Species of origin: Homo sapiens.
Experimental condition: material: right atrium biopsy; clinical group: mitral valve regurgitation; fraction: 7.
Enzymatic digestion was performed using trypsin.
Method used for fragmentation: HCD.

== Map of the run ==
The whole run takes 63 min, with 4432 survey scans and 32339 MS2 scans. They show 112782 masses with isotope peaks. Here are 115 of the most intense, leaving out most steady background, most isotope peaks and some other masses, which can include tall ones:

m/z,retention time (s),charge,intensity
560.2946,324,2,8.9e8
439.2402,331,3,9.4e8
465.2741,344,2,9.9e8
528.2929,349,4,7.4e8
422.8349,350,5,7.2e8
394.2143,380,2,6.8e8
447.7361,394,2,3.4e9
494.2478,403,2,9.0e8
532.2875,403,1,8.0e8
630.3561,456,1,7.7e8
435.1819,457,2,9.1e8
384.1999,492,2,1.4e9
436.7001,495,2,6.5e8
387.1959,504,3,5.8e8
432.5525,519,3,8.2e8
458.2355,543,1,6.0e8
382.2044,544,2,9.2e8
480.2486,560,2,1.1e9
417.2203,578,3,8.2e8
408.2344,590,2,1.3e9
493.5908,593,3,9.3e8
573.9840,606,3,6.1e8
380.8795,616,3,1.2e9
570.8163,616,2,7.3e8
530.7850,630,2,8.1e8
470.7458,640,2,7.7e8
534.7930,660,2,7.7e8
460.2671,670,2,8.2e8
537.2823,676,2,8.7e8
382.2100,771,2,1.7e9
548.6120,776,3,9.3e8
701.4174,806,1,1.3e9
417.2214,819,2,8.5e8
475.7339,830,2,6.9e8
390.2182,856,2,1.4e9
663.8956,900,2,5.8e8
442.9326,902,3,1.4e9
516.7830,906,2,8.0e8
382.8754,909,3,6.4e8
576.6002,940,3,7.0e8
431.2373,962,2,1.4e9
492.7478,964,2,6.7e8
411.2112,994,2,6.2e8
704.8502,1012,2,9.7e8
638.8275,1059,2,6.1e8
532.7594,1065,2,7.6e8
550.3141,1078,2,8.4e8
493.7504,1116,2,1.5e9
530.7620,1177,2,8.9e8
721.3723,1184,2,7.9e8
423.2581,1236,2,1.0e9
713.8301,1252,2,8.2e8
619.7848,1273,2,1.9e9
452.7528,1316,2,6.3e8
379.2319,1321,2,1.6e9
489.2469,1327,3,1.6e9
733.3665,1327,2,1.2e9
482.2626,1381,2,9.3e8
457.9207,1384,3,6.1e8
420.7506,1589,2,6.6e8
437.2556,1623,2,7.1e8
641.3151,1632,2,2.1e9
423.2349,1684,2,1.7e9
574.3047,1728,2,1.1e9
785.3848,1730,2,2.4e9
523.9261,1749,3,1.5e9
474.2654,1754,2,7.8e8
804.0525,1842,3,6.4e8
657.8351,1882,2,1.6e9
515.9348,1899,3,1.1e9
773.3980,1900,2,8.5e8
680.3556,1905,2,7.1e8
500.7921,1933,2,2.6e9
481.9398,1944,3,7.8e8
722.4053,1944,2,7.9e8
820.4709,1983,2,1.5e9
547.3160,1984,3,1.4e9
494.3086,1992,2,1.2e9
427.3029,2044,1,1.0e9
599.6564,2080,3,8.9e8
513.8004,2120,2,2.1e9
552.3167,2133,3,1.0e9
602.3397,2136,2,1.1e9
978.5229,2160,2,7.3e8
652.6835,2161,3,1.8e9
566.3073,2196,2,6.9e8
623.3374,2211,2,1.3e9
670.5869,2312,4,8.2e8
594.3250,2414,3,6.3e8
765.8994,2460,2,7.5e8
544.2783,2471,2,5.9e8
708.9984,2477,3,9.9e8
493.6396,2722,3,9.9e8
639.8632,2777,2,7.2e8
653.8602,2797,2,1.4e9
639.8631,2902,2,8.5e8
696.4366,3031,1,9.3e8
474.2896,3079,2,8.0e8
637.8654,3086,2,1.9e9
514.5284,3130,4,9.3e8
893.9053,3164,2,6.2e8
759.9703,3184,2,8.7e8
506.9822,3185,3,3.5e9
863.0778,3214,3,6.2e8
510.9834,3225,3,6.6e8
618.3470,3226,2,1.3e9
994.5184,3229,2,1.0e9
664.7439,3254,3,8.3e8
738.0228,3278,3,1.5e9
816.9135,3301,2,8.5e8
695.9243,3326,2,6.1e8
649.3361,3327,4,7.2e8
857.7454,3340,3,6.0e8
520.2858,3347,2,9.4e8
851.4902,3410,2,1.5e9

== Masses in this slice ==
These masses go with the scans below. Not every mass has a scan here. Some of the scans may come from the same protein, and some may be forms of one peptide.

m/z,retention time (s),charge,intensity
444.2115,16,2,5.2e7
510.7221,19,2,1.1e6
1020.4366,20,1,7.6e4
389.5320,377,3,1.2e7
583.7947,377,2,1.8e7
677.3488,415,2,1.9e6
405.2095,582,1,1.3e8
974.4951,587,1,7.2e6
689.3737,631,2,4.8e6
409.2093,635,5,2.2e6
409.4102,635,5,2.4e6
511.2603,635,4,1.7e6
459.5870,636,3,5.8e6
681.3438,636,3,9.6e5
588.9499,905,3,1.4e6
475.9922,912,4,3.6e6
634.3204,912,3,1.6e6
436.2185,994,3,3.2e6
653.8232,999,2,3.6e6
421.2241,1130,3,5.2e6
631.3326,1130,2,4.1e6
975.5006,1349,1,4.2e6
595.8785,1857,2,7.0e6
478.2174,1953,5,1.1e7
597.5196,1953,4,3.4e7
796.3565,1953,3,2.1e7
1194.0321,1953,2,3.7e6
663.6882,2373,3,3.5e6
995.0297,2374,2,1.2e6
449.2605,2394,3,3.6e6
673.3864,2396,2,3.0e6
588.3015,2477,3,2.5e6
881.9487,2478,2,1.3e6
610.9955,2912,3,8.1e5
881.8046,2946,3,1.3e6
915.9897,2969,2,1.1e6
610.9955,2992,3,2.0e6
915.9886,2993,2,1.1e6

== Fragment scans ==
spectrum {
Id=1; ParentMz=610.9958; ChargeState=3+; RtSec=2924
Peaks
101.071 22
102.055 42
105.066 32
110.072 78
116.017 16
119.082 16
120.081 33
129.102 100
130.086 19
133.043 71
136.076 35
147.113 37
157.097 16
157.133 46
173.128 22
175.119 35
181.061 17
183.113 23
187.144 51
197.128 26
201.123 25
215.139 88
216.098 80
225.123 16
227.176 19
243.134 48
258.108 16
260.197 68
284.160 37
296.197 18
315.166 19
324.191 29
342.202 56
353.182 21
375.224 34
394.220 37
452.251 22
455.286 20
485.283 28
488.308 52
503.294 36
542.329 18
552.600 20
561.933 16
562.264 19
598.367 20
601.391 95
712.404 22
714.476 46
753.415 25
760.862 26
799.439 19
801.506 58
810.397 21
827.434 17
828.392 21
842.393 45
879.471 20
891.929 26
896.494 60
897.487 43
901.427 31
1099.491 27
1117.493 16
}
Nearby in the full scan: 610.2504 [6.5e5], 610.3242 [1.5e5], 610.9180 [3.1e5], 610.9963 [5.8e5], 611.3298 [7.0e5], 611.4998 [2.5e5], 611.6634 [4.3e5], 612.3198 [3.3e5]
Putative IDs:
1. SQVKVEDDESLLLDLK (high, 99%)
Protein: Caveolae-associated protein 4 (CAVIN4, Q5BKX8)
Marked peaks: y1 (147.113) | y2 (260.197) | y3 (375.224) | y4 (488.308) | y5 (601.391) | y6 (714.476) | y7 (801.506) | b2 (216.098) | b3 (315.166) | b5 (542.329) | b8 (901.427) | b10 (1117.493) | y1-H2O (129.102) | y1-NH3 (130.086) | y14-H2O++ (799.439) | b10-H2O (1099.491) | LLD internal (342.202) | LLLD internal (455.286) | imm(Q) (101.071) | imm(E) (102.055)

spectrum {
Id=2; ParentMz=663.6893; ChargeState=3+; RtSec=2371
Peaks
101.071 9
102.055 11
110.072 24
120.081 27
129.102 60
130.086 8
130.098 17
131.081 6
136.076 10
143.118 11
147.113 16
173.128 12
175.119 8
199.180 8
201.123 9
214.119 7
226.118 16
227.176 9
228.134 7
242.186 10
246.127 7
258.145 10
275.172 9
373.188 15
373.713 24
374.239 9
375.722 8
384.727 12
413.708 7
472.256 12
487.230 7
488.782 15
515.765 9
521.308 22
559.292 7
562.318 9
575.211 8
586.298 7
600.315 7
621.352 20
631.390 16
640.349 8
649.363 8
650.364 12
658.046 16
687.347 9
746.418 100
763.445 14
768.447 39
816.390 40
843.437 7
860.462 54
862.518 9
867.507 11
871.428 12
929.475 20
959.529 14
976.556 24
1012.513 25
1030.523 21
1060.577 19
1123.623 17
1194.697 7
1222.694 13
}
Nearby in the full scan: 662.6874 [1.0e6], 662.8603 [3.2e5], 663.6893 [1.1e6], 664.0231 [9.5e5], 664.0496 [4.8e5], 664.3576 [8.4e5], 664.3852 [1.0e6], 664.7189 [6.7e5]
Putative IDs:
1. LKAMDQEITVNPQFVQK (high, 99%)
Protein: COP9 signalosome complex subunit 3 (COPS3, Q9UNS2)
Marked peaks: y1 (147.113) | y2 (275.172) | y3 (374.239) | y4 (521.308) | y5 (649.363) | y6 (746.418) | y6++ (373.713) | y7 (860.462) | y8 (959.529) | y9 (1060.577) | b2 (242.186) | b5 (559.292) | b6 (687.347) | b7 (816.390) | b8 (929.475) | b9 (1030.523) | b9++ (515.765) | y1-H2O (129.102) | y1-NH3 (130.086) | y2-NH3 (258.145) | y7-NH3 (843.437) | b9-H2O (1012.513) | TV-CO internal (173.128) | TV internal (201.123) | VN internal (214.119) | PQ internal (226.118) | VQ internal (228.134) | PQF internal (373.188) | PQFV internal (472.256) | NPQF internal (487.230) | PQFVQ internal (600.315) | imm(Q) (101.071) | imm(E) (102.055) | imm(F) (120.081)

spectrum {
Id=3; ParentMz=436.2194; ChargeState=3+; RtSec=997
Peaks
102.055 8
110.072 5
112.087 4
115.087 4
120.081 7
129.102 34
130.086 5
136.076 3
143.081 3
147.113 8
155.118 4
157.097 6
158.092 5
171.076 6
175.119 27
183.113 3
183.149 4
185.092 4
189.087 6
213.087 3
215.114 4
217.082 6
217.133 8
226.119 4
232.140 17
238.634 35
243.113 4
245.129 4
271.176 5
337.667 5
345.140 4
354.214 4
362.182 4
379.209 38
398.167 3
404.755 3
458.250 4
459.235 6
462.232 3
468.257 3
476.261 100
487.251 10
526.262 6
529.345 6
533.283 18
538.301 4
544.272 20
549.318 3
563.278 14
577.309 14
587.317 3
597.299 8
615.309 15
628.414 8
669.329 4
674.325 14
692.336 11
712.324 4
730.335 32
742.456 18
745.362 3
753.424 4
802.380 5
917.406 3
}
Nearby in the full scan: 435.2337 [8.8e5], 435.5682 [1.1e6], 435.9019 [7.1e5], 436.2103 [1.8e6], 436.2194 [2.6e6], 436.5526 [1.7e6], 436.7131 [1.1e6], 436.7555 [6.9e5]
Putative IDs:
1. KAATDGADTPFGR (high, 99%)
Protein: RelA-associated inhibitor (PPP1R13L, Q8WUF5)
Marked peaks: y1 (175.119) | y2 (232.140) | y3 (379.209) | y4 (476.261) | y4++ (238.634) | y5 (577.309) | y6 (692.336) | b3 (271.176) | b5 (487.251) | b6 (544.272) | b7 (615.309) | b8 (730.335) | y1-NH3 (158.092) | y2-NH3 (215.114) | y3-NH3 (362.182) | y4-H2O (458.250) | y4-NH3 (459.235) | y6-H2O (674.325) | y6-H2O++ (337.667) | y7-H2O (745.362) | y8-H2O (802.380) | y9-H2O (917.406) | b2-NH3 (183.113) | b4-H2O (354.214) | b6-H2O (526.262) | b7-H2O (597.299) | b8-H2O (712.324) | a7 (587.317) | AA-CO internal (115.087) | AA internal (143.081) | TD-CO internal (189.087) | TD internal (217.082) | PF-CO internal (217.133) | PF internal (245.129) | ATDG internal (345.140) | imm(R-NH3) (112.087) | imm(F) (120.081)

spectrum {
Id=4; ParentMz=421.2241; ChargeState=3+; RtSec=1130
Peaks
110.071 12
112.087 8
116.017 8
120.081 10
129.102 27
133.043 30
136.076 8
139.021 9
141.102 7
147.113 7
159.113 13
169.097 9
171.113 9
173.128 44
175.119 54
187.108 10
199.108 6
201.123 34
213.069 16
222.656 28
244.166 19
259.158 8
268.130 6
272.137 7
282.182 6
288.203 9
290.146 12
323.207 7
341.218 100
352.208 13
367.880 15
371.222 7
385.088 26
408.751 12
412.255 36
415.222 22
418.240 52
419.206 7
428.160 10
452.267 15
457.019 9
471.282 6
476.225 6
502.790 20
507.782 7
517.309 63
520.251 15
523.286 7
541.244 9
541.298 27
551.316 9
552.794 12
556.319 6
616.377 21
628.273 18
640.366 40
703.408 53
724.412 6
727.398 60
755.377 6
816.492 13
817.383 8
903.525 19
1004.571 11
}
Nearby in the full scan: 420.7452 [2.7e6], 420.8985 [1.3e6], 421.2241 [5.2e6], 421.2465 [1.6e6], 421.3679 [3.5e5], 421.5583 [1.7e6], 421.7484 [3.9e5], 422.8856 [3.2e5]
Putative IDs:
1. C[+57.0215]PTSLSVVKDR (high, 99%)
Protein: Caveolae-associated protein 4 (CAVIN4, Q5BKX8)
Marked peaks: y1 (175.119) | y2 (290.146) | y3 (418.240) | y4 (517.309) | y4++ (259.158) | y5 (616.377) | y6 (703.408) | y6++ (352.208) | y7 (816.492) | y7++ (408.751) | y8 (903.525) | y8++ (452.267) | y9 (1004.571) | y9++ (502.790) | y10++ (551.316) | y10+++ (367.880) | y2-H2O (272.137) | b4-H2O (428.160) | b5-H2O (541.244) | b6-H2O (628.273) | a1 (133.043) | p-H2O+++ (415.222) | imm(R-NH3) (112.087)
Likely interfering peptide: LSVEAPPK (2+, m/z 420.75): y1 (147.113) | b2 (201.123) | y2 (244.166) | y3 (341.218) | y4 (412.255) | y5 (541.298) | y6 (640.366) | y7 (727.398)

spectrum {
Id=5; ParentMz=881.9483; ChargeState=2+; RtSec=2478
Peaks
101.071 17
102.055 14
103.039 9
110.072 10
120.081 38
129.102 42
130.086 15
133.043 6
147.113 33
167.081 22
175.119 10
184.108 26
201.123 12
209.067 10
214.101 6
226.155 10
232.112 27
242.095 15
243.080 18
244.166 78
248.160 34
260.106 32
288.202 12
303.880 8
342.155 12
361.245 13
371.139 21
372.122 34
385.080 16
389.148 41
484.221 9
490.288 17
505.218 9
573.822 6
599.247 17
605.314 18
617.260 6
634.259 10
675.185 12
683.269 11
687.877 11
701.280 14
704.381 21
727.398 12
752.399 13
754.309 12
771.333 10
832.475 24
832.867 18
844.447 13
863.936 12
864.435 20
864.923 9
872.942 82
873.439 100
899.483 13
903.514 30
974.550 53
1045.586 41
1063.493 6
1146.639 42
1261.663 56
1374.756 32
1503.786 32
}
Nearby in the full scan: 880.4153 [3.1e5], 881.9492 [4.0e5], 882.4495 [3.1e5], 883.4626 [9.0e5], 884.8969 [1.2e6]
Putative IDs:
1. QMELDTAAAKVDELTK (high, 99%)
Protein: RelA-associated inhibitor (PPP1R13L, Q8WUF5)
Marked peaks: y1 (147.113) | y2 (248.160) | y3 (361.245) | y4 (490.288) | y5 (605.314) | y6 (704.381) | y7 (832.475) | y8 (903.514) | y9 (974.550) | y10 (1045.586) | y11 (1146.639) | y11++ (573.822) | y12 (1261.663) | y13 (1374.756) | y13++ (687.877) | y14 (1503.786) | y14++ (752.399) | b2 (260.106) | b3 (389.148) | b5 (617.260) | y1-H2O (129.102) | y1-NH3 (130.086) | b2-H2O (242.095) | b2-NH3 (243.080) | b3-H2O (371.139) | b3-NH3 (372.122) | b4-H2O (484.221) | b5-H2O (599.247) | b6-NH3 (701.280) | b7-H2O (771.333) | a1 (101.071) | a2 (232.112) | p-H2O++ (872.942) | p-NH3++ (873.439) | imm(E) (102.055)

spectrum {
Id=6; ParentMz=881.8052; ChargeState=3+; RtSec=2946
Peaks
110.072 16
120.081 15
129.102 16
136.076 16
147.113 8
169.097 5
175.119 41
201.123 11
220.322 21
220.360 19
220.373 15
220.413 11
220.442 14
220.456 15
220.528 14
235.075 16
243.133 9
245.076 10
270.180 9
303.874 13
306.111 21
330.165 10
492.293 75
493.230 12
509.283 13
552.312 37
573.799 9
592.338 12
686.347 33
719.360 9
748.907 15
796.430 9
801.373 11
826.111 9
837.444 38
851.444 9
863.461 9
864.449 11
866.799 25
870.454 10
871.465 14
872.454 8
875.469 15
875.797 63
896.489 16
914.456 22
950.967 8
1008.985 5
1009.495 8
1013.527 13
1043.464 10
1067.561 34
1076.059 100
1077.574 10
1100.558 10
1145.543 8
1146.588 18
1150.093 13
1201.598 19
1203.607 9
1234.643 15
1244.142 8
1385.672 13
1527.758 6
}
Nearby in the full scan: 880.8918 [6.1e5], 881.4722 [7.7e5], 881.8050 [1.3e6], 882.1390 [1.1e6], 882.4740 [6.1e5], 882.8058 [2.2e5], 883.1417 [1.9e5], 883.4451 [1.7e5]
Putative IDs:
1. APSPRPGPGPLRQQGPPTPFDFLGR selected as M+1 (fairly high, 90%)
Protein: RelA-associated inhibitor (PPP1R13L, Q8WUF5)
Marked peaks: y1 (175.119) | y4 (492.293) | y7 (851.444) | y10 (1146.588) | y10++ (573.799) | y11 (1203.607) | y20++ (1067.561) | y22+++ (796.430) | b2 (169.097) | b5 (509.283) | b12++ (592.338) | b15++ (748.907) | b18++ (896.489) | b21++ (1076.059) | b24++ (1234.643) | b17-NH3++ (837.444) | p-H2O+++ (875.469) | p-NH3+++ (875.797) | imm(F) (120.081)

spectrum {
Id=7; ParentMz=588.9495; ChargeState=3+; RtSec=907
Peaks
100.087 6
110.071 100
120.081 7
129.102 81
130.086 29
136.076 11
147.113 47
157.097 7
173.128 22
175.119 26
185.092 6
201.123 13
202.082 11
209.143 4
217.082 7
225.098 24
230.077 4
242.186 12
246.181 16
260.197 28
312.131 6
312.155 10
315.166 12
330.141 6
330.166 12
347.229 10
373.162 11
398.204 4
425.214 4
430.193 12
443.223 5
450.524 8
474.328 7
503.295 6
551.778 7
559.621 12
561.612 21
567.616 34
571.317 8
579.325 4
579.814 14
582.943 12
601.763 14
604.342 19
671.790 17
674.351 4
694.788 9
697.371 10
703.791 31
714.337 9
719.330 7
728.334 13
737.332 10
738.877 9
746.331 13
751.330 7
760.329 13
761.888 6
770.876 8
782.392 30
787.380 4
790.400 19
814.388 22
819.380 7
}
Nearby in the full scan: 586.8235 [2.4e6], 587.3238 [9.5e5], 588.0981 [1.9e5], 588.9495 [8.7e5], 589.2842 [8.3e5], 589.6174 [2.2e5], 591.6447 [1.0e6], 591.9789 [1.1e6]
Putative IDs:
1. HSETFTRDNNM[+15.9949]GLVK (fairly high, 90%)
Protein: COP9 signalosome complex subunit 3 (COPS3, Q9UNS2)
Marked peaks: y1 (147.113) | y2 (246.181) | y13++ (770.876) | y14++ (814.388) | b2 (225.098) | b10++ (601.763) | b12++ (703.791) | b13++ (760.329) | y1-H2O (129.102) | y1-NH3 (130.086) | y13-CH4SO++ (738.877) | y14-CH4SO++ (782.392) | b12-H2O++ (694.788) | b13-H2O++ (751.330) | p-CH4SO+++ (567.616) | p-H2O+++ (582.943) | imm(H) (110.071) | imm(F) (120.081)

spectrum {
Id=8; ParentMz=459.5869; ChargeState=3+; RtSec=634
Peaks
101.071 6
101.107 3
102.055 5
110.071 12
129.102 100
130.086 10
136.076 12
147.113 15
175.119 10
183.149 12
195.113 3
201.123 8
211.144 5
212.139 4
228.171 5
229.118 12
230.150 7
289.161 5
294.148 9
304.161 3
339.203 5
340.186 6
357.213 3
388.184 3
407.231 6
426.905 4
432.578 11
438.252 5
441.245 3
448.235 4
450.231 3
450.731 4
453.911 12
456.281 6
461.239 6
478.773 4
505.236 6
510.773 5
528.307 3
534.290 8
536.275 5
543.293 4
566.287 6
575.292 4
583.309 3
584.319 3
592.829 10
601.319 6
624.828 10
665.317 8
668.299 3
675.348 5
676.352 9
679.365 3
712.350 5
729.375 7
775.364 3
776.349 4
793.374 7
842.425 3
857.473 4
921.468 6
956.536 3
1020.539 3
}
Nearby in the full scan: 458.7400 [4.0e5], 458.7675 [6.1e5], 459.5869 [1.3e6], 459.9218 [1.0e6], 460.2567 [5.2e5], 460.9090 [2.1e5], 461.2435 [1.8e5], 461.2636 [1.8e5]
Putative IDs:
1. KVEVKQEEIM[+15.9949]K (high, 99%)
Protein: Caveolae-associated protein 4 (CAVIN4, Q5BKX8)
Marked peaks: y1 (147.113) | y2 (294.148) | y3 (407.231) | y4 (536.275) | y5 (665.317) | y6 (793.374) | y7 (921.468) | y7++ (461.239) | y8 (1020.539) | y8++ (510.773) | y9++ (575.292) | y10++ (624.828) | b2 (228.171) | b3 (357.213) | b4 (456.281) | y1-H2O (129.102) | y1-NH3 (130.086) | y2-CH4SO (230.150) | y5-CH4SO (601.319) | y6-CH4SO (729.375) | y6-H2O (775.364) | y6-NH3 (776.349) | y6-H2O++ (388.184) | y7-CH4SO (857.473) | y8-CH4SO (956.536) | y8-CH4SO++ (478.773) | y9-CH4SO++ (543.293) | y9-H2O++ (566.287) | y10-CH4SO++ (592.829) | b2-NH3 (211.144) | b3-H2O (339.203) | b3-NH3 (340.186) | a1 (101.107) | p-CH4SO+++ (438.252) | p-NH3+++ (453.911) | imm(Q) (101.071) | imm(E) (102.055)

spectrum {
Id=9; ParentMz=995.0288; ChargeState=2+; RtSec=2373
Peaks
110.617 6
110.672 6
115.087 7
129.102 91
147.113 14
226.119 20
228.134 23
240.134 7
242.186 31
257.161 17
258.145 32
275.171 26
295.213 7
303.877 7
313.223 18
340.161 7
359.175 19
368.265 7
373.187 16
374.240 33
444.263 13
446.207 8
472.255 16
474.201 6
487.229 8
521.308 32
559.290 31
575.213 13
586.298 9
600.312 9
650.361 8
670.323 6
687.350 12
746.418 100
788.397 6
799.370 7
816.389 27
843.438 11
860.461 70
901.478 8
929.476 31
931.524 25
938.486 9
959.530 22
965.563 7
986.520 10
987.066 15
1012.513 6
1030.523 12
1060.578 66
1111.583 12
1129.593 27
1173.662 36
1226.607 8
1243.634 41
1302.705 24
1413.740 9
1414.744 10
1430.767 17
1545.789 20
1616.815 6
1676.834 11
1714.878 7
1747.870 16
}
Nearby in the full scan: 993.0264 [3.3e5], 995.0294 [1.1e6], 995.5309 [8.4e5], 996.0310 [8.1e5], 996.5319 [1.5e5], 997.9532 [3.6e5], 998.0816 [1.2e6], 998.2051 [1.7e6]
Same neutral mass as scan 2, at another charge and at about the same time. Shared peaks include that scan's y1, y2, y3, y4, y6, y7, y8 and y9.
Putative IDs:
1. LKAMDQEITVNPQFVQK (high, 99%)
Protein: COP9 signalosome complex subunit 3 (COPS3, Q9UNS2)
Marked peaks: y1 (147.113) | y2 (275.171) | y3 (374.240) | y4 (521.308) | y6 (746.418) | y7 (860.461) | y8 (959.530) | y9 (1060.578) | y10 (1173.662) | y11 (1302.705) | y12 (1430.767) | y13 (1545.789) | y14 (1676.834) | y15 (1747.870) | y16++ (938.486) | b2 (242.186) | b3 (313.223) | b4 (444.263) | b5 (559.290) | b6 (687.350) | b7 (816.389) | b8 (929.476) | b9 (1030.523) | b10 (1129.593) | b11 (1243.634) | b15 (1714.878) | y1-H2O (129.102) | y2-H2O (257.161) | y2-NH3 (258.145) | y7-NH3 (843.438) | y12-NH3 (1413.740) | b3-H2O (295.213) | b6-NH3 (670.323) | b7-NH3 (799.370) | b9-H2O (1012.513) | b10-H2O (1111.583) | b11-NH3 (1226.607) | a7 (788.397) | a8 (901.478) | p-NH3++ (986.520) | PQ internal (226.119) | VQ internal (228.134) | NPQ internal (340.161) | PQF internal (373.187) | KAMD internal (446.207) | PQFV internal (472.255) | NPQF internal (487.229) | PQFVQ internal (600.312) | y12-NH3 iso1 (1414.744)

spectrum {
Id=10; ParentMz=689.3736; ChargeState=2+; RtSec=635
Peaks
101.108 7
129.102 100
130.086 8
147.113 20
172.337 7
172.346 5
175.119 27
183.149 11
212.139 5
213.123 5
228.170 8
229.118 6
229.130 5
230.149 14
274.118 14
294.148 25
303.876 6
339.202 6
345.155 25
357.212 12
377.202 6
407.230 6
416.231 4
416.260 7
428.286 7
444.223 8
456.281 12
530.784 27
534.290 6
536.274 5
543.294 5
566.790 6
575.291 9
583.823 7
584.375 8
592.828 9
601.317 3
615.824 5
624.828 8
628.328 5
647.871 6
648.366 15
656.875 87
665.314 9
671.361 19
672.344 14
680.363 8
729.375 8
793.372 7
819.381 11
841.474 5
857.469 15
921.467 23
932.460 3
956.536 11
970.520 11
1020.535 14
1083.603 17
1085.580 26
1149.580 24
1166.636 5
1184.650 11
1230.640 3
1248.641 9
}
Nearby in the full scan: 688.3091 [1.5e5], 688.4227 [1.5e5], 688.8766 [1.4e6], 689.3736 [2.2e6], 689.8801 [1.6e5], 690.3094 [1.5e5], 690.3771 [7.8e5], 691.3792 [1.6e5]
Putative IDs:
1. KVEVKQEEIM[+15.9949]K selected as M+1 (fairly high, 90%)
Protein: Caveolae-associated protein 4 (CAVIN4, Q5BKX8)
Marked peaks: y1 (147.113) | y2 (294.148) | y3 (407.230) | y4 (536.274) | y5 (665.314) | y6 (793.372) | y7 (921.467) | y8 (1020.535) | y9 (1149.580) | y9++ (575.291) | y10 (1248.641) | y10++ (624.828) | b2 (228.170) | b3 (357.212) | b4 (456.281) | b5 (584.375) | b7 (841.474) | b8 (970.520) | b9 (1083.603) | b10 (1230.640) | b10++ (615.824) | y1-H2O (129.102) | y1-NH3 (130.086) | y2-CH4SO (230.149) | y5-CH4SO (601.317) | y6-CH4SO (729.375) | y7-CH4SO (857.469) | y8-CH4SO (956.536) | y9-CH4SO (1085.580) | y9-CH4SO++ (543.294) | y10-CH4SO (1184.650) | y10-CH4SO++ (592.828) | b3-H2O (339.202) | b10-CH4SO (1166.636) | a1 (101.108) | a4 (428.286) | p-CH4SO++ (656.875) | p-NH3++ (680.363)

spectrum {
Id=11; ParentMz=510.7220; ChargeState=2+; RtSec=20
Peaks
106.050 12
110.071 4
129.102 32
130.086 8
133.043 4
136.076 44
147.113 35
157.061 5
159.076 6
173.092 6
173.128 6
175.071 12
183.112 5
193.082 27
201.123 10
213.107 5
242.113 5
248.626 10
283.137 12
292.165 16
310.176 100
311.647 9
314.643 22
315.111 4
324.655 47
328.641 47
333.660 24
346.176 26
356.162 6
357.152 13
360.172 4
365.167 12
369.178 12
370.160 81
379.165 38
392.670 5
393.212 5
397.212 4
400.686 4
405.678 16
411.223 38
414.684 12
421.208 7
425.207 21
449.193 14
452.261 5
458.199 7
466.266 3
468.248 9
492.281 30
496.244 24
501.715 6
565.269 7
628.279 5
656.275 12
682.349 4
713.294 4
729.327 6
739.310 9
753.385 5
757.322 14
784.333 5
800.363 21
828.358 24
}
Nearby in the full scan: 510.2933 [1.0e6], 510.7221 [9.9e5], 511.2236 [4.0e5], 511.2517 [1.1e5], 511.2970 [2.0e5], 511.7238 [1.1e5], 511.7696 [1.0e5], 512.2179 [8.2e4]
Putative IDs:
1. RMHAC[+57.0215]TASS (high, 99%)
Protein: Serine/threonine-protein kinase Nek7 (NEK7, Q8TDX7)
Marked peaks: y1 (106.050) | y2 (193.082) | y4 (365.167) | b3 (425.207) | b4 (496.244) | b4++ (248.626) | b5 (656.275) | b5++ (328.641) | b6 (757.322) | b6++ (379.165) | b7 (828.358) | b7++ (414.684) | b8++ (458.199) | y2-H2O (175.071) | b6-H2O (739.310) | b6-H2O++ (370.160) | b7-H2O++ (405.678) | b8-H2O++ (449.193) | a3 (397.212) | a4 (468.248) | a5 (628.279) | a6 (729.327) | a7 (800.363) | p-H2O++ (501.715) | imm(H) (110.071) | imm(C(cam)) (133.043)

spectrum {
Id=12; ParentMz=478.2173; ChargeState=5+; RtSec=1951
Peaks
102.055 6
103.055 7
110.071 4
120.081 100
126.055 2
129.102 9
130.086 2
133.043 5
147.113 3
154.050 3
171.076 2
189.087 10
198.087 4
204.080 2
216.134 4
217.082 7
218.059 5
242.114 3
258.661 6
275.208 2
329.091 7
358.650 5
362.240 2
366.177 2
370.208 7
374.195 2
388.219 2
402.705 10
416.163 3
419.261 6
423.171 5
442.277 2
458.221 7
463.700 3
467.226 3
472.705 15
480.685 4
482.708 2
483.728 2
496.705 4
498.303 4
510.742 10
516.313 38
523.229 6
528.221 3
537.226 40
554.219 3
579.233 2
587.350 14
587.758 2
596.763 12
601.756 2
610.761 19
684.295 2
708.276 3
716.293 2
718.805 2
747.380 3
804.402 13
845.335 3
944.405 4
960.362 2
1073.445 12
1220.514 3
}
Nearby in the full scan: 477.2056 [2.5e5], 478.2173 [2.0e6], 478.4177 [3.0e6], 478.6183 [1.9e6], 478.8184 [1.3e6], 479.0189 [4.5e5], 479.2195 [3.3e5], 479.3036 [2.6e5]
Putative IDs:
1. IN[+0.9840]HC[+57.0215]RFDEFFSEGC[+57.0215]APGSKK (fairly high, 95%)
Protein: Serotransferrin (TF, P02787)
Marked peaks: y1 (147.113) | y2 (275.208) | y3 (362.240) | y4 (419.261) | y5 (516.313) | y5++ (258.661) | y6 (587.350) | y7 (747.380) | y7++ (374.195) | y8 (804.402) | y8++ (402.705) | y9++ (467.226) | y10++ (510.742) | b3 (366.177) | b7 (944.405) | b7++ (472.705) | b8 (1073.445) | b8++ (537.226) | b9 (1220.514) | b9++ (610.761) | b10++ (684.295) | y1-H2O (129.102) | y1-NH3 (130.086) | y5-H2O (498.303) | y9-H2O++ (458.221) | b7-H2O++ (463.700) | b8-H2O++ (528.221) | b9-H2O++ (601.756) | b11-H2O++ (718.805) | SE-CO internal (189.087) | SK internal (216.134) | SE internal (217.082) | GC[+57.0215] internal (218.059) | PGS internal (242.114) | PGSK internal (370.208) | C[+57.0215]RFD internal (579.233) | imm(E) (102.055) | imm(H) (110.071) | imm(F) (120.081) | imm(C(cam)) (133.043)

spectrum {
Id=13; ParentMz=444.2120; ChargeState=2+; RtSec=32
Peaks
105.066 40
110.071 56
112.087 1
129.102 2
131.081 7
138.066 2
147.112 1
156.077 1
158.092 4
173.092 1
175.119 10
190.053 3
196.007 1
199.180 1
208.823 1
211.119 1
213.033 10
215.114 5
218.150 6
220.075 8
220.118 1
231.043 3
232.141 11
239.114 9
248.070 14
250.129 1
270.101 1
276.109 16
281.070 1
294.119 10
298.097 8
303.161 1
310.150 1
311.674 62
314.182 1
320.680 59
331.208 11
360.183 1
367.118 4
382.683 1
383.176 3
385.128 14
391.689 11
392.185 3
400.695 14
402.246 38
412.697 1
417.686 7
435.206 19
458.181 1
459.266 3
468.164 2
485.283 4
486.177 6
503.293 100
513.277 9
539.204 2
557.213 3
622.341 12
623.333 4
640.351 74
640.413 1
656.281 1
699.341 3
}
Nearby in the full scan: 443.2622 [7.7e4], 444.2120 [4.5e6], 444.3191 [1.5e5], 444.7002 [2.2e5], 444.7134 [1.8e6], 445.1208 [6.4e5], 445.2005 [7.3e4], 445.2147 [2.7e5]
Putative IDs:
1. SC[+57.0215]HTAVGR (high, 99%)
Protein: Serotransferrin (TF, P02787)
Marked peaks: y1 (175.119) | y2 (232.141) | y3 (331.208) | y4 (402.246) | y5 (503.293) | y6 (640.351) | y6++ (320.680) | y7++ (400.695) | b2 (248.070) | b3 (385.128) | b4 (486.177) | b5 (557.213) | b6 (656.281) | y1-NH3 (158.092) | y2-NH3 (215.114) | y3-NH3 (314.182) | y5-H2O (485.283) | y6-H2O (622.341) | y6-H2O++ (311.674) | y7-H2O++ (391.689) | y7-NH3++ (392.185) | b3-H2O (367.118) | b4-H2O (468.164) | b5-H2O (539.204) | b5-H2O++ (270.101) | a2 (220.075) | a4 (458.181) | p-H2O++ (435.206) | TA internal (173.092) | HT-CO internal (211.119) | HT internal (239.114) | C[+57.0215]H internal (298.097) | HTA internal (310.150) | imm(H) (110.071) | imm(R-NH3) (112.087)

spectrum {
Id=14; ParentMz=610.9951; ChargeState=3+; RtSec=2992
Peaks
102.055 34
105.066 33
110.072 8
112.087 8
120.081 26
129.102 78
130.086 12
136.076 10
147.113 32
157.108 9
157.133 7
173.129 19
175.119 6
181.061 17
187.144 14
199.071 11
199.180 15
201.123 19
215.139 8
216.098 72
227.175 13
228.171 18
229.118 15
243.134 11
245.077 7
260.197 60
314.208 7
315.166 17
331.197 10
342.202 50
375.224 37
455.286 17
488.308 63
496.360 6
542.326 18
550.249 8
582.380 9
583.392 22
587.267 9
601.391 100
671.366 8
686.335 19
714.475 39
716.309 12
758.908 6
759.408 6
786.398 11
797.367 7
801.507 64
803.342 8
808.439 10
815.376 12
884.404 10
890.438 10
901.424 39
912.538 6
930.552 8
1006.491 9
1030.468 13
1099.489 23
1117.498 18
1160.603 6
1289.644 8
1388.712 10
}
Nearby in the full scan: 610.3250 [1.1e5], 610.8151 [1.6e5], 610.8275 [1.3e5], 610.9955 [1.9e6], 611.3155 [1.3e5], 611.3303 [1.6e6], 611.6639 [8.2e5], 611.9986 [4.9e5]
Same precursor as scan 1. The peaks in common include scan 1's b10, y1, y2, y3, y4, y5, y6 and y7.
Putative IDs:
1. SQVKVEDDESLLLDLK (high, 99%)
Protein: Caveolae-associated protein 4 (CAVIN4, Q5BKX8)
Marked peaks: y1 (147.113) | y2 (260.197) | y3 (375.224) | y4 (488.308) | y5 (601.391) | y6 (714.475) | y7 (801.507) | y8 (930.552) | y10 (1160.603) | y11 (1289.644) | y12 (1388.712) | y13++ (758.908) | y14++ (808.439) | b2 (216.098) | b3 (315.166) | b5 (542.326) | b6 (671.366) | b7 (786.398) | b8 (901.424) | b9 (1030.468) | b10 (1117.498) | y1-H2O (129.102) | y1-NH3 (130.086) | y8-H2O (912.538) | b2-NH3 (199.071) | b8-NH3 (884.404) | b10-H2O (1099.489) | b10-H2O++ (550.249) | SL-CO internal (173.129) | LL-CO internal (199.180) | SL internal (201.123) | LL internal (227.175) | VK internal (228.171) | VE internal (229.118) | ED internal (245.077) | SLL internal (314.208) | LLD internal (342.202) | LLLD internal (455.286) | imm(E) (102.055) | y13++ iso1 (759.408)

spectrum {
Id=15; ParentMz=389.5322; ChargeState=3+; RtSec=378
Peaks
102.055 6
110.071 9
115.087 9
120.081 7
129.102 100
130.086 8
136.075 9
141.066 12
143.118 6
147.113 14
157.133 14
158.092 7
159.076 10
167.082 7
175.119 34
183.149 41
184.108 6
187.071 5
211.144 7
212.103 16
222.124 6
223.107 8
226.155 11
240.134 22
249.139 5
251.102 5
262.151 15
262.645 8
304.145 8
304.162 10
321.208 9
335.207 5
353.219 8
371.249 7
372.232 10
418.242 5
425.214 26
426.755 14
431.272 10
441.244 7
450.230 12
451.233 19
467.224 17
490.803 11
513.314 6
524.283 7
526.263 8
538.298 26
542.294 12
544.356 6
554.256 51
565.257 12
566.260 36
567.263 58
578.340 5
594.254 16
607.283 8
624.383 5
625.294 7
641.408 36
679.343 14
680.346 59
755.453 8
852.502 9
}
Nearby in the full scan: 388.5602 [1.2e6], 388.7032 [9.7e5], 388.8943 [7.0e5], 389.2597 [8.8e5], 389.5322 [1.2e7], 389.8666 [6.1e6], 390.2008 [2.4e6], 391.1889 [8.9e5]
Putative IDs:
1. KPSQTASYER (high, 99%)
Protein: RelA-associated inhibitor (PPP1R13L, Q8WUF5)
Marked peaks: y1 (175.119) | y2 (304.162) | y3 (467.224) | y4 (554.256) | y5 (625.294) | b2 (226.155) | b4 (441.244) | b5 (542.294) | y1-NH3 (158.092) | y5-H2O (607.283) | y5-H2O++ (304.145) | b5-H2O (524.283) | b5-H2O++ (262.645) | imm(E) (102.055) | imm(Y) (136.075)

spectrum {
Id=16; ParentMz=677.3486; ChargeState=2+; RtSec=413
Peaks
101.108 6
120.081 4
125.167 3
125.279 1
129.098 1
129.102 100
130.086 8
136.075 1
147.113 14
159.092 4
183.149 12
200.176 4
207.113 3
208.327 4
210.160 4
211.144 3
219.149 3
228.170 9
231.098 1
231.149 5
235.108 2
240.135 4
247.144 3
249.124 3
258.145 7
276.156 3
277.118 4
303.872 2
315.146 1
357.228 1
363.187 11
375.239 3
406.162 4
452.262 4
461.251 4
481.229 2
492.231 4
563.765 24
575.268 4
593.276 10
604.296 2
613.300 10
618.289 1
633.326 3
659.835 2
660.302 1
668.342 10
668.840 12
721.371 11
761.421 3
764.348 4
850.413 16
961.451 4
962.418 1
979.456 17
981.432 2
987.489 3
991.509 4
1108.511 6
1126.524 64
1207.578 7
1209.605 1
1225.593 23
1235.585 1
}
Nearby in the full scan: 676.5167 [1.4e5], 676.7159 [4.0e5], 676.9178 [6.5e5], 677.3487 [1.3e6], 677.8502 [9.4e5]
Putative IDs:
1. KVFEEKTESEK (high, 99%)
Protein: Mitochondrial transcription rescue factor 1 (MTRES1, Q9P0P8)
Marked peaks: y1 (147.113) | y2 (276.156) | y3 (363.187) | y4 (492.231) | y5 (593.276) | y6 (721.371) | y7 (850.413) | y8 (979.456) | y9 (1126.524) | y9++ (563.765) | y10 (1225.593) | y10++ (613.300) | b2 (228.170) | b3 (375.239) | b5 (633.326) | b6 (761.421) | b8 (991.509) | b10 (1207.578) | b10++ (604.296) | y1-H2O (129.102) | y1-NH3 (130.086) | y2-H2O (258.145) | y5-H2O (575.268) | y8-H2O (961.451) | y8-H2O++ (481.229) | y9-H2O (1108.511) | b2-H2O (210.160) | b2-NH3 (211.144) | b3-H2O (357.228) | a1 (101.108) | a2 (200.176) | p-H2O++ (668.342) | p-NH3++ (668.840) | VF-CO internal (219.149) | TE internal (231.098) | VF internal (247.144) | FE-CO internal (249.124) | FE internal (277.118) | FEE internal (406.162) | imm(F) (120.081)

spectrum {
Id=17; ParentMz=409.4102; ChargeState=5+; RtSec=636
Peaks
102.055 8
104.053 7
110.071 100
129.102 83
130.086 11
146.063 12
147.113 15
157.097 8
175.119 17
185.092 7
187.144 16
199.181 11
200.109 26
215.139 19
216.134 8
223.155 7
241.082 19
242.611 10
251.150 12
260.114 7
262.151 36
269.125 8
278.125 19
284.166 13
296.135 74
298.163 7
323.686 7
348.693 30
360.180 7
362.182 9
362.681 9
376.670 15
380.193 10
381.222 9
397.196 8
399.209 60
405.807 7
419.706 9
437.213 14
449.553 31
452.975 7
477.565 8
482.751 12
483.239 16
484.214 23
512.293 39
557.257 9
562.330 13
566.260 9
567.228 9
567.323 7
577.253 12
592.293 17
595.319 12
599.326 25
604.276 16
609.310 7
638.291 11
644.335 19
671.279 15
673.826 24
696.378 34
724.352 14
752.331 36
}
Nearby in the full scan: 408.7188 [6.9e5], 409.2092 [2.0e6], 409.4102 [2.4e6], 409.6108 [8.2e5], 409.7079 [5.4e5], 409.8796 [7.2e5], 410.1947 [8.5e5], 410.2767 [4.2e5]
Putative IDs:
1. SKELHPDRDPGNPSLHSR selected as M+1 (high, 99%)
Protein: DnaJ homolog subfamily C member 4 (DNAJC4, Q9NNZ3)
Marked peaks: y1 (175.119) | y2 (262.151) | y3 (399.209) | y3++ (200.109) | y4 (512.293) | y5 (599.326) | y6 (696.378) | y6++ (348.693) | y9++ (482.751) | y13++ (724.352) | y13+++ (483.239) | b2 (216.134) | b5 (595.319) | b5++ (298.163) | b9+++ (360.180) | b12++ (673.826) | b12+++ (449.553) | y11-H2O++ (609.310) | a5 (567.323) | p-NH3^5 (405.807) | PS-CO internal (157.097) | PS internal (185.092) | LH-CO internal (223.155) | LH internal (251.150) | PGN internal (269.125) | ELH-H2O internal (362.182) | ELH internal (380.193) | PDRD internal (484.214) | PDRDPG internal (638.291) | imm(E) (102.055) | imm(H) (110.071)

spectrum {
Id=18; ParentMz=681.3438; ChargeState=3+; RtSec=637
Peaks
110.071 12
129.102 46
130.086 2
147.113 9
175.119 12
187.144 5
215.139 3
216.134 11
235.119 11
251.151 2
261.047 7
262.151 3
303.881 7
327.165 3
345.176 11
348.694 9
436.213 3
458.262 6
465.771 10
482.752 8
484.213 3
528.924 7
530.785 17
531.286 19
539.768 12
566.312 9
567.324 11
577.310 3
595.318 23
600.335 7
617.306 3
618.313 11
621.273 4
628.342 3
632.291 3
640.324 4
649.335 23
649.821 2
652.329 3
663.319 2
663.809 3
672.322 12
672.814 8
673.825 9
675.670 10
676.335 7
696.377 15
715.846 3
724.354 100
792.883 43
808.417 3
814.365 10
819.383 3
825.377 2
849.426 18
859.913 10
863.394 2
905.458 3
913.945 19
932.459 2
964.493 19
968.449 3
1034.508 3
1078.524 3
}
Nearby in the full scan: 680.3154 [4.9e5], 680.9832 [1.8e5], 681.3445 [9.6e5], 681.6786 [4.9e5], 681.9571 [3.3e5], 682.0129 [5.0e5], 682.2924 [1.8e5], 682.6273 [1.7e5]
Putative IDs:
1. SKELHPDRDPGNPSLHSR (high, 99%)
Protein: DnaJ homolog subfamily C member 4 (DNAJC4, Q9NNZ3)
Marked peaks: y1 (175.119) | y2 (262.151) | y6 (696.377) | y6++ (348.694) | y9 (964.493) | y9++ (482.752) | y11++ (618.313) | y13++ (724.354) | y14++ (792.883) | y15++ (849.426) | y16++ (913.945) | y17+++ (652.329) | b2 (216.134) | b3 (345.176) | b4 (458.262) | b5 (595.318) | b9 (1078.524) | b9++ (539.768) | b12++ (673.825) | y13-NH3++ (715.846) | b3-H2O (327.165) | b5-H2O (577.310) | a5 (567.324) | p-NH3+++ (675.670) | HP internal (235.119) | LH internal (251.151) | PDRD internal (484.213) | imm(H) (110.071)

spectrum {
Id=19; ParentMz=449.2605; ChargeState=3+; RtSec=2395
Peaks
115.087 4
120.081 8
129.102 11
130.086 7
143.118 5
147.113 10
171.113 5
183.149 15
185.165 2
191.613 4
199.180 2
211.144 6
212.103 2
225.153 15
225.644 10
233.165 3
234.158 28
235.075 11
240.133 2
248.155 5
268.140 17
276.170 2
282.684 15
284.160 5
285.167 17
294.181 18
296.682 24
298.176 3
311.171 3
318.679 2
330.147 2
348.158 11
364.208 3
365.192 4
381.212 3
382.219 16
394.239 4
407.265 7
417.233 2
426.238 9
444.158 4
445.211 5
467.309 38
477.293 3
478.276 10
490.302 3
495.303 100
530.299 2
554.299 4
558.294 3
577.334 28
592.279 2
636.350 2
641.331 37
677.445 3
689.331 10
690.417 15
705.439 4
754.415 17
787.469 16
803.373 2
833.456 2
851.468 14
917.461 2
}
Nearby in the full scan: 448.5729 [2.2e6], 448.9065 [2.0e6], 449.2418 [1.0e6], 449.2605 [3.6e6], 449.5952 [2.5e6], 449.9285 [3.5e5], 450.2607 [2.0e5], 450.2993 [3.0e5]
Putative IDs:
1. QRPIPLSM[+15.9949]IFK (high, 99%)
Protein: RelA-associated inhibitor (PPP1R13L, Q8WUF5)
Marked peaks: y1 (147.113) | y2 (294.181) | y3 (407.265) | y4 (554.299) | y5 (641.331) | y6 (754.415) | y7 (851.468) | y7++ (426.238) | b2 (285.167) | b3 (382.219) | b3++ (191.613) | b4 (495.303) | b4++ (248.155) | b5++ (296.682) | b6 (705.439) | y1-H2O (129.102) | y1-NH3 (130.086) | y2-H2O (276.170) | y4-CH4SO (490.302) | y5-CH4SO (577.334) | y6-CH4SO (690.417) | y7-CH4SO (787.469) | y7-H2O (833.456) | y7-CH4SO++ (394.239) | y7-H2O++ (417.233) | b2-NH3 (268.140) | b3-H2O (364.208) | b3-NH3 (365.192) | b4-H2O (477.293) | b4-NH3 (478.276) | a4 (467.309) | a6 (677.445) | PI-CO internal (183.149) | PI internal (211.144) | SM[+15.9949] internal (235.075) | PLS internal (298.176) | LSM[+15.9949]-H2O internal (330.147) | LSM[+15.9949] internal (348.158) | PLSM[+15.9949] internal (445.211) | PLSM[+15.9949]I internal (558.294) | imm(F) (120.081)

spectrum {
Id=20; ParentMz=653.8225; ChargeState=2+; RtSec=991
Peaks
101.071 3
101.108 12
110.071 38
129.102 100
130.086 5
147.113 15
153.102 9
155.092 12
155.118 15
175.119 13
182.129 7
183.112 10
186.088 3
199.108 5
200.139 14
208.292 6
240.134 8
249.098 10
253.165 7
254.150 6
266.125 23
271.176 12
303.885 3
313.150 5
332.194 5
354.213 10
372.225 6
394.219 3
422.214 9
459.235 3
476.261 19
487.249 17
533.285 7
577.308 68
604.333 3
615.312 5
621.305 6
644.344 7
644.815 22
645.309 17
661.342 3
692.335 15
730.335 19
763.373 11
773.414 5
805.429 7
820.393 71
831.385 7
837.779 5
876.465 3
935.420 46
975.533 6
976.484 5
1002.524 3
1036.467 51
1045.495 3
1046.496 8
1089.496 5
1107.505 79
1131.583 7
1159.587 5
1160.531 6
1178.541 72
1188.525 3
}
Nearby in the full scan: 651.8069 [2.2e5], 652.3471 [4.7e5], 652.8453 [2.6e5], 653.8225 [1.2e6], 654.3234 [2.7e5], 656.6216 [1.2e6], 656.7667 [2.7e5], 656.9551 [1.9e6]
The same neutral mass as scan 3, in a different charge state and at about the same time. The peaks in common include that scan's b3, b5, b7, b8, y1, y4, y5 and y6.
Putative IDs:
1. KAATDGADTPFGR (high, 99%)
Protein: RelA-associated inhibitor (PPP1R13L, Q8WUF5)
Marked peaks: y1 (175.119) | y4 (476.261) | y5 (577.308) | y6 (692.335) | y7 (763.373) | y8 (820.393) | y9 (935.420) | y10 (1036.467) | y11 (1107.505) | y12 (1178.541) | b2 (200.139) | b3 (271.176) | b4 (372.225) | b5 (487.249) | b7 (615.312) | b8 (730.335) | b9 (831.385) | y4-NH3 (459.235) | y11-H2O (1089.496) | y12-H2O (1160.531) | b2-H2O (182.129) | b2-NH3 (183.112) | b3-H2O (253.165) | b3-NH3 (254.150) | b4-H2O (354.213) | a1 (101.108) | p-H2O++ (644.815) | p-NH3++ (645.309) | TP internal (199.108)

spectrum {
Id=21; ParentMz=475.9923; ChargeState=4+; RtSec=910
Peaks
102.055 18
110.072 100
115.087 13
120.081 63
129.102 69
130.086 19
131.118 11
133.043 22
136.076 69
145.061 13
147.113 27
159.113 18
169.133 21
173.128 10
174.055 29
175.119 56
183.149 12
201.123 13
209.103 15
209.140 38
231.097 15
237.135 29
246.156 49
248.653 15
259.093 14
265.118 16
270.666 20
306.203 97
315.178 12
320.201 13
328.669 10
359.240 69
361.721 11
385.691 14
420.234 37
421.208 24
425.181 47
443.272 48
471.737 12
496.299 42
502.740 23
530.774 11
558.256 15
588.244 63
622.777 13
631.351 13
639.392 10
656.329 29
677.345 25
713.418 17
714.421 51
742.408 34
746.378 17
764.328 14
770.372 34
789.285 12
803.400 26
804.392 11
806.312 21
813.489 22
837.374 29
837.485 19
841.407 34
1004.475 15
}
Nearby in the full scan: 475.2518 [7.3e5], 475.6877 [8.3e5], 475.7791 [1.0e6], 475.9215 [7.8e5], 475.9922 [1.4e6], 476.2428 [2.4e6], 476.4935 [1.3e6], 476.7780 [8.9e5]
Putative IDs:
1. GTRKPVEEYANC[+57.0215]HLAR (high, 99%)
Protein: Serotransferrin (TF, P02787)
Marked peaks: y1 (175.119) | y2 (246.156) | y3 (359.240) | y4 (496.299) | y4++ (248.653) | y5 (656.329) | y5++ (328.669) | y6 (770.372) | y6++ (385.691) | y7 (841.407) | y7++ (421.208) | y8 (1004.475) | y8++ (502.740) | b3 (315.178) | b4 (443.272) | b5++ (270.666) | b6 (639.392) | b6++ (320.201) | b9++ (530.774) | y9-H2O++ (558.256) | y10-H2O++ (622.777) | p-NH3++++ (471.737) | EE-CO internal (231.097) | EE internal (259.093) | imm(E) (102.055) | imm(H) (110.072) | imm(C(cam)) (133.043) | imm(Y) (136.076)

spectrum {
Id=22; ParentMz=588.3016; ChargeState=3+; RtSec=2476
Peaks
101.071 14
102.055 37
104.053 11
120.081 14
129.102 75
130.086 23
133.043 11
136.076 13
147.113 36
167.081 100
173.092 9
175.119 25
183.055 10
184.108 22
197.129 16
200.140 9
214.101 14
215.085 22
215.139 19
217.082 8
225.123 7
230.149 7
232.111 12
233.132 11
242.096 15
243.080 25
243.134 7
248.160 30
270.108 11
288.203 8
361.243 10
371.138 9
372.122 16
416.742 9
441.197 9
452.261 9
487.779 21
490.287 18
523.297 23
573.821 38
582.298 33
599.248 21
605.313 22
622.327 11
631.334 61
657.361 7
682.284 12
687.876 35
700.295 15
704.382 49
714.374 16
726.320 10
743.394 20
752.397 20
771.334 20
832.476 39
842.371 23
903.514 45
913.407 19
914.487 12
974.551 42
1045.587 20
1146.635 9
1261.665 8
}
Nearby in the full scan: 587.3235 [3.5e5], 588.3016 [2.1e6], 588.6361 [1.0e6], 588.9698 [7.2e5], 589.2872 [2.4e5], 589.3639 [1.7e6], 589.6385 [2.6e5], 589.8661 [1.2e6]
The same neutral mass as scan 5, in a different charge state and at about the same time. The peaks in common include that scan's y8, y9, y10, y11, y11++, y12, y13++ and y14++.
Putative IDs:
1. QMELDTAAAKVDELTK (high, 99%)
Protein: RelA-associated inhibitor (PPP1R13L, Q8WUF5)
Marked peaks: y1 (147.113) | y2 (248.160) | y3 (361.243) | y4 (490.287) | y5 (605.313) | y6 (704.382) | y7 (832.476) | y7++ (416.742) | y8 (903.514) | y8++ (452.261) | y9 (974.551) | y9++ (487.779) | y10 (1045.587) | y10++ (523.297) | y11 (1146.635) | y11++ (573.821) | y12 (1261.665) | y12++ (631.334) | y13++ (687.876) | y14++ (752.397) | y1-H2O (129.102) | y1-NH3 (130.086) | y2-H2O (230.149) | y12-H2O++ (622.327) | y14-H2O++ (743.394) | b2-H2O (242.096) | b2-NH3 (243.080) | b3-H2O (371.138) | b3-NH3 (372.122) | b5-H2O (599.248) | b6-H2O (700.295) | b7-H2O (771.334) | b8-H2O (842.371) | b9-H2O (913.407) | a1 (101.071) | a2 (232.111) | p-H2O+++ (582.298) | TA internal (173.092) | LT-H2O internal (197.129) | AK internal (200.140) | LT internal (215.139) | DT internal (217.082) | EL-H2O internal (225.123) | EL internal (243.134) | imm(E) (102.055) | imm(M) (104.053)

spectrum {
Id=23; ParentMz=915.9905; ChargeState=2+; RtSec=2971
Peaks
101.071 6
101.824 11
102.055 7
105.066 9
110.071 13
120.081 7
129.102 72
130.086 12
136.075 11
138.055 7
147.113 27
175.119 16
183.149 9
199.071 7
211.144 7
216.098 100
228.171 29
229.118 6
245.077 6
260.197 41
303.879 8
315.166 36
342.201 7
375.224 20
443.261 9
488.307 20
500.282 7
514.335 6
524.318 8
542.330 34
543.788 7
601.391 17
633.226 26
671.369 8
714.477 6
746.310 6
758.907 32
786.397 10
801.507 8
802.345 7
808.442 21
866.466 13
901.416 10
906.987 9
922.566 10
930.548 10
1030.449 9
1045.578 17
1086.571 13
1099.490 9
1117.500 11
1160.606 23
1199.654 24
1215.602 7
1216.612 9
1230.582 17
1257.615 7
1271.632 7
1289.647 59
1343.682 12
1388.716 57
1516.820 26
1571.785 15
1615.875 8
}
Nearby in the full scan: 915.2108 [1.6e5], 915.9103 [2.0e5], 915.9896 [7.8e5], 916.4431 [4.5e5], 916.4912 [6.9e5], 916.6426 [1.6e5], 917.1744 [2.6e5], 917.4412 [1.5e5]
Same neutral mass as scan 1, at another charge. The peaks in common include that scan's b10, y1, y2, y3, y4, y5, y6 and y7.
Putative IDs:
1. SQVKVEDDESLLLDLK (high, 99%)
Protein: Caveolae-associated protein 4 (CAVIN4, Q5BKX8)
Marked peaks: y1 (147.113) | y2 (260.197) | y3 (375.224) | y4 (488.307) | y5 (601.391) | y6 (714.477) | y7 (801.507) | y8 (930.548) | y9 (1045.578) | y10 (1160.606) | y11 (1289.647) | y12 (1388.716) | y13 (1516.820) | y13++ (758.907) | y14 (1615.875) | y14++ (808.442) | b2 (216.098) | b3 (315.166) | b4 (443.261) | b5 (542.330) | b6 (671.369) | b7 (786.397) | b8 (901.416) | b10 (1117.500) | b11 (1230.582) | b12 (1343.682) | b14 (1571.785) | y1-H2O (129.102) | y1-NH3 (130.086) | y11-H2O (1271.632) | b2-NH3 (199.071) | b5-H2O (524.318) | b10-H2O (1099.490) | a5 (514.335) | p-H2O++ (906.987) | VK internal (228.171) | VE internal (229.118) | ED internal (245.077) | LLD internal (342.201) | imm(Q) (101.071) | imm(E) (102.055)

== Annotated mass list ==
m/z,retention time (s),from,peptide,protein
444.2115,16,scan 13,SC[+57.0215]HTAVGR,TF
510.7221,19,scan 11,RMHAC[+57.0215]TASS,NEK7
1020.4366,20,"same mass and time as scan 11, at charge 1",RMHAC[+57.0215]TASS,NEK7
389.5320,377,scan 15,KPSQTASYER,PPP1R13L
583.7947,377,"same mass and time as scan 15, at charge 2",KPSQTASYER,PPP1R13L
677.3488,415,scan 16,KVFEEKTESEK,MTRES1
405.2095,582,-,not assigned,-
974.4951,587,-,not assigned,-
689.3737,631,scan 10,KVEVKQEEIM[+15.9949]K selected as M+1,CAVIN4
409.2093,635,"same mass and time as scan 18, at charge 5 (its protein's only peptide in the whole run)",SKELHPDRDPGNPSLHSR,DNAJC4 (rests on one peptide)
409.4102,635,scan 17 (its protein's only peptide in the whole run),SKELHPDRDPGNPSLHSR selected as M+1,DNAJC4 (rests on one peptide)
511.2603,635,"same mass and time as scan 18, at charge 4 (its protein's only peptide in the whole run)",SKELHPDRDPGNPSLHSR,DNAJC4 (rests on one peptide)
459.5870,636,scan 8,KVEVKQEEIM[+15.9949]K,CAVIN4
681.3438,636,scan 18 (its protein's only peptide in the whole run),SKELHPDRDPGNPSLHSR,DNAJC4 (rests on one peptide)
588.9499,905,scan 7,HSETFTRDNNM[+15.9949]GLVK,COPS3
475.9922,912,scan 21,GTRKPVEEYANC[+57.0215]HLAR,TF
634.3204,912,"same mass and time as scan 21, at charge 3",GTRKPVEEYANC[+57.0215]HLAR,TF
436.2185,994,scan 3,KAATDGADTPFGR,PPP1R13L
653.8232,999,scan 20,KAATDGADTPFGR,PPP1R13L
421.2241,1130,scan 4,C[+57.0215]PTSLSVVKDR,CAVIN4
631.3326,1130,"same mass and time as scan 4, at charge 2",C[+57.0215]PTSLSVVKDR,CAVIN4
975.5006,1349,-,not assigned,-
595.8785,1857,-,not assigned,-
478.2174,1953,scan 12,IN[+0.9840]HC[+57.0215]RFDEFFSEGC[+57.0215]APGSKK,TF
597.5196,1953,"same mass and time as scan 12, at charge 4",IN[+0.9840]HC[+57.0215]RFDEFFSEGC[+57.0215]APGSKK,TF
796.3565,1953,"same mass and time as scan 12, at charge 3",IN[+0.9840]HC[+57.0215]RFDEFFSEGC[+57.0215]APGSKK,TF
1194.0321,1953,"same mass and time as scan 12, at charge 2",IN[+0.9840]HC[+57.0215]RFDEFFSEGC[+57.0215]APGSKK,TF
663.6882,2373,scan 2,LKAMDQEITVNPQFVQK,COPS3
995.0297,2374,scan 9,LKAMDQEITVNPQFVQK,COPS3
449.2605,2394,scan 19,QRPIPLSM[+15.9949]IFK,PPP1R13L
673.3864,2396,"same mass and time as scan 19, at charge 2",QRPIPLSM[+15.9949]IFK,PPP1R13L
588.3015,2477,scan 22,QMELDTAAAKVDELTK,PPP1R13L
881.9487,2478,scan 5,QMELDTAAAKVDELTK,PPP1R13L
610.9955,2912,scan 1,SQVKVEDDESLLLDLK,CAVIN4
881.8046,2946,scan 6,APSPRPGPGPLRQQGPPTPFDFLGR selected as M+1,PPP1R13L
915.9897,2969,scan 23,SQVKVEDDESLLLDLK,CAVIN4
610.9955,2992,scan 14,SQVKVEDDESLLLDLK,CAVIN4
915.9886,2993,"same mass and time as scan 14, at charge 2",SQVKVEDDESLLLDLK,CAVIN4

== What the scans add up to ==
- Scans 1, 4, 8, 10, 14 and 23: 3 peptides of Caveolae-associated protein 4 (CAVIN4, Q5BKX8). These scans cover residues 116-126, 141-151 and 346-361 of its 364 residues.
- Scans 2, 7 and 9: 2 peptides of COP9 signalosome complex subunit 3 (COPS3, Q9UNS2). These scans cover residues 282-296 and 390-406 of its 423 residues.
- Scans 3, 5, 6, 15, 19, 20 and 22: 5 peptides of RelA-associated inhibitor (PPP1R13L, Q8WUF5). These scans cover residues 29-44, 87-99, 156-180, 262-271 and 367-377 of its 828 residues.
- Scans 12, 13 and 21: 3 peptides of Serotransferrin (TF, P02787). These scans cover residues 468-475, 490-509 and 585-600 of its 698 residues.